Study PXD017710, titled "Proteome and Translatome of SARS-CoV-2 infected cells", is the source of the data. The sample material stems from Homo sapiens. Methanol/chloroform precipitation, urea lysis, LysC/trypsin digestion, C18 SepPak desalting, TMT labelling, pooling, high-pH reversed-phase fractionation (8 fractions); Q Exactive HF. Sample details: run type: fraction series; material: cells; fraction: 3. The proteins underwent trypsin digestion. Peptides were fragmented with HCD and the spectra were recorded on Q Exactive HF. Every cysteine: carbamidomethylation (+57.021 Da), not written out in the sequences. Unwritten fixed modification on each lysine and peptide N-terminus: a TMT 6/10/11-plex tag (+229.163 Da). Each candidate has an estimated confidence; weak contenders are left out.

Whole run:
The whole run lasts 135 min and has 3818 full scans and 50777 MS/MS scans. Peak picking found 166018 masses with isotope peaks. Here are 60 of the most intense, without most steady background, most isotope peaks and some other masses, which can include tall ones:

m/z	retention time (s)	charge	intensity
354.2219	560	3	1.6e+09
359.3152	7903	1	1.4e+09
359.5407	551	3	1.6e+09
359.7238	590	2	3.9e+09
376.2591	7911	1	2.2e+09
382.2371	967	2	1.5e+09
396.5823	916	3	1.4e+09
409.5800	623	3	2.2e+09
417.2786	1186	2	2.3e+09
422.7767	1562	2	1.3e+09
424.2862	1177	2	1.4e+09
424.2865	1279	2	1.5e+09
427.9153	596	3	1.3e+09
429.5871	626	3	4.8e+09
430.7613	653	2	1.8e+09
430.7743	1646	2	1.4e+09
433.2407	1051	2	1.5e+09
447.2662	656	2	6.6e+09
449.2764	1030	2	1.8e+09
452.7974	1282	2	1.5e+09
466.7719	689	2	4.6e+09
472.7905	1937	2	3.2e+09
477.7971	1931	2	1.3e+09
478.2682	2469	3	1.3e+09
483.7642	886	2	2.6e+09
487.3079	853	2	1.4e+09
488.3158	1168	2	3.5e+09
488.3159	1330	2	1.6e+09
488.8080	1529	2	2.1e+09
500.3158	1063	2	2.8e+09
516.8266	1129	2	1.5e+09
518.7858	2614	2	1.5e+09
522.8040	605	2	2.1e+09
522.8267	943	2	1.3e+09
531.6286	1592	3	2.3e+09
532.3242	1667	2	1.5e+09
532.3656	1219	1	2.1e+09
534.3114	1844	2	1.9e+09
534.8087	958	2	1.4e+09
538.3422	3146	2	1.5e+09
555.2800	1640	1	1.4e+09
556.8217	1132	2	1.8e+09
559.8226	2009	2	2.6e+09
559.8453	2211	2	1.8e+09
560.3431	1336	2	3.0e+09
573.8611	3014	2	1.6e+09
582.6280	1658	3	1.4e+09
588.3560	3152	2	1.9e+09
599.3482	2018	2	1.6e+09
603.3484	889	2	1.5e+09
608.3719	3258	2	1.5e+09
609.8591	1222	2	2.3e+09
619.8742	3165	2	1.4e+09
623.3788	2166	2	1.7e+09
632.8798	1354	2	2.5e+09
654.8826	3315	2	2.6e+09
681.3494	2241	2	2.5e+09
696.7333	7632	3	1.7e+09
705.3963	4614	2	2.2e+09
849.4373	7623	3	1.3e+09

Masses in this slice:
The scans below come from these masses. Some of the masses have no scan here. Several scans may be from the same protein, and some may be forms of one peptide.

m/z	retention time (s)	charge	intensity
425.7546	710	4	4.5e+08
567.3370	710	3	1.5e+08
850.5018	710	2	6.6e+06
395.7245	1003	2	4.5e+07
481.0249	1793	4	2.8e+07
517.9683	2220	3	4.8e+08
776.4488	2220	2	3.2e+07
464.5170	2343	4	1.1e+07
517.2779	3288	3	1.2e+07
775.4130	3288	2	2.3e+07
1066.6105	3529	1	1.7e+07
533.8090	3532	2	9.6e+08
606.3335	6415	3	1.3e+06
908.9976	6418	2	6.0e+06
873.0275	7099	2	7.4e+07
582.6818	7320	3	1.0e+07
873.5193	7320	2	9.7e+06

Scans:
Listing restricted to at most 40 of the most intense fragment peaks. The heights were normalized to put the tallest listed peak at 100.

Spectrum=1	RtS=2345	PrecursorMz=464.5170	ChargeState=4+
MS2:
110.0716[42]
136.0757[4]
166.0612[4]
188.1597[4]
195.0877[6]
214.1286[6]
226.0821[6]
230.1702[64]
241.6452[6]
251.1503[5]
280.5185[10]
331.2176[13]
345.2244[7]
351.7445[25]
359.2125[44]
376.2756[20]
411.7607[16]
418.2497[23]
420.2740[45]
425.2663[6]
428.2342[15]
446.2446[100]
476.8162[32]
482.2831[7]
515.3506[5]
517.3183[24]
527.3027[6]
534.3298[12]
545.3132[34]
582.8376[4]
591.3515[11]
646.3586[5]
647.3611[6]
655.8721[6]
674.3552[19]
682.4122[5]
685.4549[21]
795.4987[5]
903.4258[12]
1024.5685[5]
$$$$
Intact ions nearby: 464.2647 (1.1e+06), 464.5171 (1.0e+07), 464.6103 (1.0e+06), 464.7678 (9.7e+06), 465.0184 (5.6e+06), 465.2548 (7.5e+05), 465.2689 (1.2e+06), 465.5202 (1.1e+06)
First choice: Q[+0.9840]SVENDIHGLRK
Confidence: 0.99
Also possible: none in contention
From: Keratin, type I cytoskeletal 18 (KRT18, P05783) (or a close relative)
Fragment ions: 376.28 (y1); 351.74 (y4(2+)); 420.27 (y5(2+)); 280.52 (y5(3+)); 476.82 (y6(2+)); 534.33 (y7(2+)); 591.35 (y8(2+)); 655.87 (y9(2+)); 359.21 (b1); 446.24 (b2); 545.31 (b3); 674.36 (b4); 903.43 (b6); 515.35 (y2-17); 685.45 (y4-17); 411.76 (y5-17(2+)); 582.84 (y8-17(2+)); 647.36 (y9-17(2+)); 428.23 (b2-18); 527.30 (b3-18); 331.22 (a1); 418.25 (a2); 517.32 (a3); 646.36 (a4); 195.09 (int(HG)); 251.15 (int(IH)); 110.07 (imm. H); 230.17 (whole tag)

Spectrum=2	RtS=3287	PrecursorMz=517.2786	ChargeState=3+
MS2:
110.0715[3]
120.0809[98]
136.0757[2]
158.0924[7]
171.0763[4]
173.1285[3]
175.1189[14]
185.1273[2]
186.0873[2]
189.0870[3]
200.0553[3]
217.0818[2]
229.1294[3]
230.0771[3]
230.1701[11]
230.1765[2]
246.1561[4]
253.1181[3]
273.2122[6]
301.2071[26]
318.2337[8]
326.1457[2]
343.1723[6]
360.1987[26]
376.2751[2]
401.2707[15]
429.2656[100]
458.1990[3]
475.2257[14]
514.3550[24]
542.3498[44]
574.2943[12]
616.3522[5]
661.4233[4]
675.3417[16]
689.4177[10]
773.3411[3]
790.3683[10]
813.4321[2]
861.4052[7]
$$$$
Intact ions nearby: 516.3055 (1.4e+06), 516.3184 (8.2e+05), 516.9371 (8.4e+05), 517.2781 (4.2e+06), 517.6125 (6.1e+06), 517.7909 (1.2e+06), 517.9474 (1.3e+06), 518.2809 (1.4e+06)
First choice: AQIFAN[+0.9840]TVDNAR
Confidence: 0.99
Also possible: none in contention
From: Keratin, type I cytoskeletal 18 (KRT18, P05783) (or a close relative)
Fragment ions: 175.12 (y1); 246.16 (y2); 360.20 (y3); 475.23 (y4); 574.29 (y5); 675.34 (y6); 790.37 (y7); 861.41 (y8); 301.21 (b1); 429.27 (b2); 542.35 (b3); 689.42 (b4); 158.09 (y1-17); 229.13 (y2-17); 343.17 (y3-17); 458.20 (y4-17); 773.34 (y7-17); 273.21 (a1); 401.27 (a2); 514.36 (a3); 661.42 (a4); 186.09 (int(NA)); 189.09 (int(N[+0.9840]T-28)); 217.08 (int(N[+0.9840]T)); 230.08 (int(DN)); 120.08 (imm. F); 230.17 (whole tag)

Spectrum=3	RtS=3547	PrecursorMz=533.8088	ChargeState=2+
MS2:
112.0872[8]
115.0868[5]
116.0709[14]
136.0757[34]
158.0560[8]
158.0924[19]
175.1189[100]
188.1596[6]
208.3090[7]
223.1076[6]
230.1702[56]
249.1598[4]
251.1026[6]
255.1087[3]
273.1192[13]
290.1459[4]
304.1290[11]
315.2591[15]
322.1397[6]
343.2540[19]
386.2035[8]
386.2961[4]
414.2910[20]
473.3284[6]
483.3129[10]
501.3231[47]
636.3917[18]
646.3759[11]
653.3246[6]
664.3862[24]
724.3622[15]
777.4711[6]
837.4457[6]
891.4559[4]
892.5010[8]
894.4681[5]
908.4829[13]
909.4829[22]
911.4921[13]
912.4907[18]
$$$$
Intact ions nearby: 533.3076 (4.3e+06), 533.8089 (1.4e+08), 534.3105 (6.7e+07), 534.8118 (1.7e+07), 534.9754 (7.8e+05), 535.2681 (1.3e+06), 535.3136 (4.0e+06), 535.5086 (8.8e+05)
First choice: LASYLDR
Confidence: 0.99
Also possible: none in contention
From: Keratin, type I cytoskeletal 18 (KRT18, P05783) (or a close relative)
Fragment ions: 175.12 (y1); 290.15 (y2); 653.32 (y5); 724.36 (y6); 343.25 (b1); 414.29 (b2); 501.32 (b3); 664.39 (b4); 777.47 (b5); 892.50 (b6); 158.09 (y1-17); 273.12 (y2-17); 386.20 (y3-17); 483.31 (b3-18); 646.38 (b4-18); 315.26 (a1); 386.30 (a2); 473.33 (a3); 636.39 (a4); 223.11 (int(SY-28)); 251.10 (int(SY)); 304.13 (int(ASY-18)); 322.14 (int(ASY)); 112.09 (imm. R-17); 136.08 (imm. Y); 230.17 (whole tag)

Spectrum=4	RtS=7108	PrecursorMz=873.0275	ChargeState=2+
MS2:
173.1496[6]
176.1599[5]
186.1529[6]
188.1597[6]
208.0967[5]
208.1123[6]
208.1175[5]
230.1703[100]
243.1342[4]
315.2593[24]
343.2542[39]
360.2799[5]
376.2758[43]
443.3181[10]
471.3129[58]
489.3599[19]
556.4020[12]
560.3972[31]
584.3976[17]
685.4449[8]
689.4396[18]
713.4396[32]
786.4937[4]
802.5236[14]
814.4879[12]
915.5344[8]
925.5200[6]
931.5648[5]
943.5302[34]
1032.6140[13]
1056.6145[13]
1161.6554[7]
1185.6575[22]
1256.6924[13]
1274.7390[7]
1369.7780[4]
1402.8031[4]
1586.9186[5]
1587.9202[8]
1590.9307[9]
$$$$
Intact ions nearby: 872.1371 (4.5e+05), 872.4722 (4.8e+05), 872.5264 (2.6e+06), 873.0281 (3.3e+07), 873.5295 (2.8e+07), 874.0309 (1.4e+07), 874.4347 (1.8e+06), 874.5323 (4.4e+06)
First choice: LQLETEIEALK
Confidence: 0.99
Also possible: none in contention
From: Keratin, type I cytoskeletal 18 (KRT18, P05783) (or a close relative)
Fragment ions: 376.28 (y1); 489.36 (y2); 560.40 (y3); 689.44 (y4); 802.52 (y5); 931.56 (y6); 1032.61 (y7); 1161.66 (y8); 1274.74 (y9); 1402.80 (y10); 343.25 (b1); 471.31 (b2); 584.40 (b3); 713.44 (b4); 814.49 (b5); 943.53 (b6); 1056.61 (b7); 1185.66 (b8); 1256.69 (b9); 1369.78 (b10); 925.52 (b6-18); 315.26 (a1); 443.32 (a2); 556.40 (a3); 685.44 (a4); 786.49 (a5); 915.53 (a6); 243.13 (int(LE)); 230.17 (whole tag)

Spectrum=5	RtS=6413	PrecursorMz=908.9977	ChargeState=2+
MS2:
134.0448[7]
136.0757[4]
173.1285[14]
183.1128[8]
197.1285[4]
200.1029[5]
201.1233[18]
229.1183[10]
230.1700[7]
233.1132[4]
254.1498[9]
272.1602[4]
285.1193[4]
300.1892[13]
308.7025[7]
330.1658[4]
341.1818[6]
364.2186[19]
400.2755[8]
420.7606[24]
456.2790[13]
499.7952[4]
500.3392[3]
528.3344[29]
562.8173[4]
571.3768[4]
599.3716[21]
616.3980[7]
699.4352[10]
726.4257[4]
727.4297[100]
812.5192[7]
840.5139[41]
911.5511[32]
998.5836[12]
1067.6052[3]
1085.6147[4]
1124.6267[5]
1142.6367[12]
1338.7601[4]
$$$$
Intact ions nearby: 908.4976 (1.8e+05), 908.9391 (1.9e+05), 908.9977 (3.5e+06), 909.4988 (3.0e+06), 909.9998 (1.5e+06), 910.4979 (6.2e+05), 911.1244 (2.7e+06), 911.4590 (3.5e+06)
First choice: GLQAQIASSGLTVEVD
Confidence: 0.99
Also possible: none in contention
From: Keratin, type I cytoskeletal 18 (KRT18, P05783) (or a close relative)
Fragment ions: 134.04 (y1); 233.11 (y2); 400.28 (b2); 528.33 (b3); 599.37 (b4); 727.43 (b5); 840.51 (b6); 911.55 (b7); 998.58 (b8); 1085.61 (b9); 1142.64 (b10); 1067.61 (b9-18); 1124.63 (b10-18); 1338.76 (b12-18); 500.34 (a3); 571.38 (a4); 699.44 (a5); 812.52 (a6); 173.13 (int(TV-28)); 183.11 (int(TV-18)); 200.10 (int(QA)); 201.12 (int(TV)); 229.12 (int(VE)); 254.15 (int(IAS-18)); 272.16 (int(IAS)); 330.17 (int(TVE)); 230.17 (whole tag)

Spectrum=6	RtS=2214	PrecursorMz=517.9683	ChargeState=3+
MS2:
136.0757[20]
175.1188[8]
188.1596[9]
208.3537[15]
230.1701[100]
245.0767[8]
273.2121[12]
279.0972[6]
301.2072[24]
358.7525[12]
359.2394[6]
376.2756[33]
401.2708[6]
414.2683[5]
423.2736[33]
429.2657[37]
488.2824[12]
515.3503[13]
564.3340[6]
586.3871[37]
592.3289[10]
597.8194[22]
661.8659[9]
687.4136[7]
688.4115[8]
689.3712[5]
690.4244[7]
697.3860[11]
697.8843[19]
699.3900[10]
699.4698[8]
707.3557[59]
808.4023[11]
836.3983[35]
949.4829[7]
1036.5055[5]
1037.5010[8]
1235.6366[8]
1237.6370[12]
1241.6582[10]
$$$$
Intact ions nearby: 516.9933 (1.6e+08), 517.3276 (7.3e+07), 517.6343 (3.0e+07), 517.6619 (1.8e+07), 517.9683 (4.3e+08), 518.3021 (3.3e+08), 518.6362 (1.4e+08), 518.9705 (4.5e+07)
First choice: AQYDELARK
Confidence: 0.99
Also possible: none in contention
From: Keratin, type I cytoskeletal 18 (KRT18, P05783) (or a close relative)
Fragment ions: 376.28 (y1); 358.75 (y4(2+)); 423.27 (y5(2+)); 301.21 (b1); 429.27 (b2); 592.33 (b3); 707.36 (b4); 836.40 (b5); 949.48 (b6); 515.35 (y2-17); 586.39 (y3-17); 699.47 (y4-17); 414.27 (y5-18(2+)); 273.21 (a1); 401.27 (a2); 564.33 (a3); 808.40 (a5); 245.08 (int(DE)); 279.10 (int(YD)); 136.08 (imm. Y); 230.17 (whole tag)

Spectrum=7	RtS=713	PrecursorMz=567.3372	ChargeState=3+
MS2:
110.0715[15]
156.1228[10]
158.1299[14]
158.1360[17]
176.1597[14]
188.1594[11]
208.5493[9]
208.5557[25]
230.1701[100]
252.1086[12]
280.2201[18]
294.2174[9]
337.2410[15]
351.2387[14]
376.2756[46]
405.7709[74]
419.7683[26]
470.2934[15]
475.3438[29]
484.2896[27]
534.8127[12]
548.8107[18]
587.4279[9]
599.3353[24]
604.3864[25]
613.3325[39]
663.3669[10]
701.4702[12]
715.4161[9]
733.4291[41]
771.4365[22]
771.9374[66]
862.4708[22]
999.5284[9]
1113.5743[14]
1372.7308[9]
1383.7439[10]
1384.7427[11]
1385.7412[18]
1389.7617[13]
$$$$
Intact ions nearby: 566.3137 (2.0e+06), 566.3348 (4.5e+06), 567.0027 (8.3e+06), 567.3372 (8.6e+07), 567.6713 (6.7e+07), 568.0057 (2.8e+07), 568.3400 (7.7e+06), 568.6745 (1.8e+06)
First choice: KNHEEEVK
Confidence: 0.99
Also possible: none in contention
From: Keratin, type I cytoskeletal 18 (KRT18, P05783) (or a close relative)
Fragment ions: 376.28 (y1); 475.34 (y2); 604.39 (y3); 733.43 (y4); 862.47 (y5); 999.53 (y6); 1113.57 (y7); 587.43 (b1); 294.22 (b1(2+)); 701.47 (b2); 351.24 (b2(2+)); 419.77 (b3(2+)); 484.29 (b4(2+)); 548.81 (b5(2+)); 613.33 (b6(2+)); 715.42 (y4-18); 252.11 (int(NH)); 110.07 (imm. H); 230.17 (whole tag)

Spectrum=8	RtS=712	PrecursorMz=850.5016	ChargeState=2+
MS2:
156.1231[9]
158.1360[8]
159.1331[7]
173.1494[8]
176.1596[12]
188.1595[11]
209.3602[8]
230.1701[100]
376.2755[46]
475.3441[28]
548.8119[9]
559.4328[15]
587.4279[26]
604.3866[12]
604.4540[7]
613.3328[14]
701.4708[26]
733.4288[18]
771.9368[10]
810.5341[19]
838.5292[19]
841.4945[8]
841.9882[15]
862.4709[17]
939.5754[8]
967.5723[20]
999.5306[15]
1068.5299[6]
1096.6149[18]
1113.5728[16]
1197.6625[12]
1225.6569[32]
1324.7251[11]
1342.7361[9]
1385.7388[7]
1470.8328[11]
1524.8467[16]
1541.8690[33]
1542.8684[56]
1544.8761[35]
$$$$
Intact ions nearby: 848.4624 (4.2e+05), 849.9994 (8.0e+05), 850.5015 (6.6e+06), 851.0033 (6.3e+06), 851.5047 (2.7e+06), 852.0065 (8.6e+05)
Same neutral mass as scan 7, in a different charge state and at about the same time. The peaks in common include scan 7's b6(2+), y1, y2, y3, y4, y5, y6 and y7.
First choice: KNHEEEVK
Confidence: 0.99
Also possible: none in contention
From: Keratin, type I cytoskeletal 18 (KRT18, P05783) (or a close relative)
Fragment ions: 376.28 (y1); 475.34 (y2); 604.39 (y3); 733.43 (y4); 862.47 (y5); 999.53 (y6); 1113.57 (y7); 587.43 (b1); 701.47 (b2); 838.53 (b3); 967.57 (b4); 1096.61 (b5); 548.81 (b5(2+)); 1225.66 (b6); 613.33 (b6(2+)); 1324.73 (b7); 559.43 (a1); 810.53 (a3); 939.58 (a4); 1197.66 (a6); 841.49 (prec-18(2+)); 841.99 (prec-17(2+)); 230.17 (whole tag)

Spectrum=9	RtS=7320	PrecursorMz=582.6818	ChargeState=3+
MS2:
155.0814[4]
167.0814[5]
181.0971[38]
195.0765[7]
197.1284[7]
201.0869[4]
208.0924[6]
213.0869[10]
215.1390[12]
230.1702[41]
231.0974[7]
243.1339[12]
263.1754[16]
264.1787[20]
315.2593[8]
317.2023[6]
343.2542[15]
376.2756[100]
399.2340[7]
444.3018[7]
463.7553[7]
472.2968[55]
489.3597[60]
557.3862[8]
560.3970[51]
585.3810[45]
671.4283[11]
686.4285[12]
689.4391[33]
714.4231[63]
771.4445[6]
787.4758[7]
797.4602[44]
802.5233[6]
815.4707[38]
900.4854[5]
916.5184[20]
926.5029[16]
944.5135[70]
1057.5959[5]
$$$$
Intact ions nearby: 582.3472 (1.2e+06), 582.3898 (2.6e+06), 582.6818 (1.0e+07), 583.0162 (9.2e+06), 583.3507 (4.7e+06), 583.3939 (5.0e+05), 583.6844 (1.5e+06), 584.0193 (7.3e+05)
Relative to scan 4, the neutral mass is about 0.98 Da heavier. Recurring here: scan 4's b1, y1, y2, y3, y4 and y5. Moved by the same mass: that scan's b2 to 472.30, b3 to 585.38, b4 to 714.42, b5 to 815.47, b6 to 944.51.
First choice: LQ[+0.9840]LETEIEALK
Confidence: 0.99
Also possible: none in contention
From: Keratin, type I cytoskeletal 18 (KRT18, P05783) (or a close relative)
Fragment ions: 376.28 (y1); 489.36 (y2); 560.40 (y3); 689.44 (y4); 802.52 (y5); 343.25 (b1); 472.30 (b2); 585.38 (b3); 714.42 (b4); 815.47 (b5); 944.51 (b6); 1057.60 (b7); 671.43 (y4-18); 797.46 (b5-18); 926.50 (b6-18); 315.26 (a1); 444.30 (a2); 557.39 (a3); 686.43 (a4); 787.48 (a5); 916.52 (a6); 201.09 (int(EA)); 213.09 (int(ET-18)); 215.14 (int(Q[+0.9840]L-28)); 231.10 (int(ET)); 243.13 (int(Q[+0.9840]L)); 230.17 (whole tag)

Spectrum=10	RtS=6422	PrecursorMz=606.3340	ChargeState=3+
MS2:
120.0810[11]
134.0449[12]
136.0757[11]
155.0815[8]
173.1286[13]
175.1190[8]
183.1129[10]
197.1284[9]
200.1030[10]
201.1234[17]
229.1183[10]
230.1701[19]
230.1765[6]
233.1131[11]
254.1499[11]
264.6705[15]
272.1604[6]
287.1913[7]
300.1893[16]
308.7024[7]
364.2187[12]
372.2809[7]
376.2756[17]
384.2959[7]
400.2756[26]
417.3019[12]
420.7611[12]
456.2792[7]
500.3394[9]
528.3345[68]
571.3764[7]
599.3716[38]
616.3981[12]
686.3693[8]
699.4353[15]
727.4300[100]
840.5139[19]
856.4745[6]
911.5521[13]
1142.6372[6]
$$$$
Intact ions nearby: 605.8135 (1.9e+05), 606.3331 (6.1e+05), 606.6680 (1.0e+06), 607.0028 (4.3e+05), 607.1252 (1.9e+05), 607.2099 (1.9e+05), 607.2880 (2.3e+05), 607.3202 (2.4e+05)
The same neutral mass as scan 5, at another charge and at about the same time. The peaks in common include that scan's b3, b4, b5, b6, b7, b10, y1 and y2.
First choice: GLQAQIASSGLTVEVD
Confidence: 0.99
Also possible: none in contention
From: Keratin, type I cytoskeletal 18 (KRT18, P05783) (or a close relative)
Fragment ions: 134.04 (y1); 233.11 (y2); 287.19 (b1); 400.28 (b2); 528.33 (b3); 599.37 (b4); 727.43 (b5); 840.51 (b6); 911.55 (b7); 1142.64 (b10); 372.28 (a2); 500.34 (a3); 571.38 (a4); 699.44 (a5); 173.13 (int(TV-28)); 183.11 (int(TV-18)); 200.10 (int(QA)); 201.12 (int(TV)); 229.12 (int(VE)); 254.15 (int(IAS-18)); 272.16 (int(IAS)); 230.17 (whole tag)

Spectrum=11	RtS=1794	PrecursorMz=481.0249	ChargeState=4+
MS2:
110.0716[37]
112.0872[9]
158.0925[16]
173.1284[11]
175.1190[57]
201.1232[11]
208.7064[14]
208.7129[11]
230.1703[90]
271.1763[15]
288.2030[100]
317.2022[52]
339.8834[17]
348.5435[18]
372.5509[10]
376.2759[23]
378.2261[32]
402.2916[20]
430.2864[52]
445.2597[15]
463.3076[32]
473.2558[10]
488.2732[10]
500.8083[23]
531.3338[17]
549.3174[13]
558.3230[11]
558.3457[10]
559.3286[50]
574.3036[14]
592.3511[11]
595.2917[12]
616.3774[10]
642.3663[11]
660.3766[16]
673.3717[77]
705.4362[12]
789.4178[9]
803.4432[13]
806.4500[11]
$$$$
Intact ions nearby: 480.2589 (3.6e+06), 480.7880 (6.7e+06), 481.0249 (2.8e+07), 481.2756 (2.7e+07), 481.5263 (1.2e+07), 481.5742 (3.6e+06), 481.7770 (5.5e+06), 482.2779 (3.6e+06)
First choice: SLETEN[+0.9840]RRLESK
Confidence: 0.60
Also possible: SLETENR[+0.9840]RLESK (0.25); SLETENRR[+0.9840]LESK (0.10)
The fragments leave the site open.
From: Keratin, type I cytoskeletal 18 (KRT18, P05783) (or a close relative)
Fragment ions, taking the likeliest candidate: 376.28 (y1); 463.31 (y2); 592.35 (y3); 705.44 (y4); 339.88 (y6(3+)); 378.23 (y7(3+)); 317.20 (b1); 430.29 (b2); 559.33 (b3); 660.38 (b4); 789.42 (b5); 500.81 (y6-17(2+)); 558.32 (y7-17(2+)); 673.37 (y9-17(2+)); 642.37 (b4-18); 402.29 (a2); 531.33 (a3); 112.09 (imm. R-17); 230.17 (whole tag)

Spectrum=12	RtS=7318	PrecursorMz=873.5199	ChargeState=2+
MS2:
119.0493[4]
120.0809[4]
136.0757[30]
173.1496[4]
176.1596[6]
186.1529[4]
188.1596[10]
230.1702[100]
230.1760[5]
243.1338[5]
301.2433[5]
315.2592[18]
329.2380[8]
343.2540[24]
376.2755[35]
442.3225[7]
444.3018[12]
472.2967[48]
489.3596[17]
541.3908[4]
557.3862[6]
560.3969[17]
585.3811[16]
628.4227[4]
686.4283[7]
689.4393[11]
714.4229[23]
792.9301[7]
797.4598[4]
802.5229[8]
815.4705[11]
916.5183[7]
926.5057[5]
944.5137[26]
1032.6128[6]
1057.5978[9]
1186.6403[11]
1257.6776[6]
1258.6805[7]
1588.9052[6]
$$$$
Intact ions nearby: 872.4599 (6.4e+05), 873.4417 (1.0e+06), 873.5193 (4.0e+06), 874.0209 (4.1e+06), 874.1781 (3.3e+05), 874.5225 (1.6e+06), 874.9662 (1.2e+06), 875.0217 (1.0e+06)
Same neutral mass as scan 9, at another charge and at about the same time. Shared peaks include scan 9's b5, b6, b7, y1, y2, y3, y4 and y5.
First choice: LQ[+0.9840]LETEIEALK
Confidence: 0.99
Also possible: none in contention
From: Keratin, type I cytoskeletal 18 (KRT18, P05783) (or a close relative)
Fragment ions: 376.28 (y1); 489.36 (y2); 560.40 (y3); 689.44 (y4); 802.52 (y5); 1032.61 (y7); 343.25 (b1); 472.30 (b2); 585.38 (b3); 714.42 (b4); 815.47 (b5); 944.51 (b6); 1057.60 (b7); 1186.64 (b8); 1257.68 (b9); 797.46 (b5-18); 926.51 (b6-18); 315.26 (a1); 444.30 (a2); 557.39 (a3); 686.43 (a4); 916.52 (a6); 243.13 (int(Q[+0.9840]L)); 230.17 (whole tag); 1258.68 (b9 isotope)

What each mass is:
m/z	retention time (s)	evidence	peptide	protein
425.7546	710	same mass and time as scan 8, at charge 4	KNHEEEVK	KRT18 (or a close relative)
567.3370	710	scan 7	KNHEEEVK	KRT18 (or a close relative)
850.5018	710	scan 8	KNHEEEVK	KRT18 (or a close relative)
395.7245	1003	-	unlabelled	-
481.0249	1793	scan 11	SLETEN[+0.9840]RRLESK (site uncertain)	KRT18 (or a close relative)
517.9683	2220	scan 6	AQYDELARK	KRT18 (or a close relative)
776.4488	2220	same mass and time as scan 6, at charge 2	AQYDELARK	KRT18 (or a close relative)
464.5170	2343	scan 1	Q[+0.9840]SVENDIHGLRK	KRT18 (or a close relative)
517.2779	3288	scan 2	AQIFAN[+0.9840]TVDNAR	KRT18 (or a close relative)
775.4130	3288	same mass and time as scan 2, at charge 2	AQIFAN[+0.9840]TVDNAR	KRT18 (or a close relative)
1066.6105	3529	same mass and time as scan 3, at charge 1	LASYLDR	KRT18 (or a close relative)
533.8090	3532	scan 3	LASYLDR	KRT18 (or a close relative)
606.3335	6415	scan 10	GLQAQIASSGLTVEVD	KRT18 (or a close relative)
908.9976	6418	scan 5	GLQAQIASSGLTVEVD	KRT18 (or a close relative)
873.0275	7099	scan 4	LQLETEIEALK	KRT18 (or a close relative)
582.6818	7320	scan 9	LQ[+0.9840]LETEIEALK	KRT18 (or a close relative)
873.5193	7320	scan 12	LQ[+0.9840]LETEIEALK	KRT18 (or a close relative)

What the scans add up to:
- Scans 1, 2, 3, 4, 5, 6, 7, 8, 9, 10, 11 and 12: 8 peptides of Keratin, type I cytoskeletal 18 (KRT18, P05783). These scans cover residues 91-97, 100-111, 138-149, 176-187, 197-207, 215-238 and 254-262 of its 430 residues.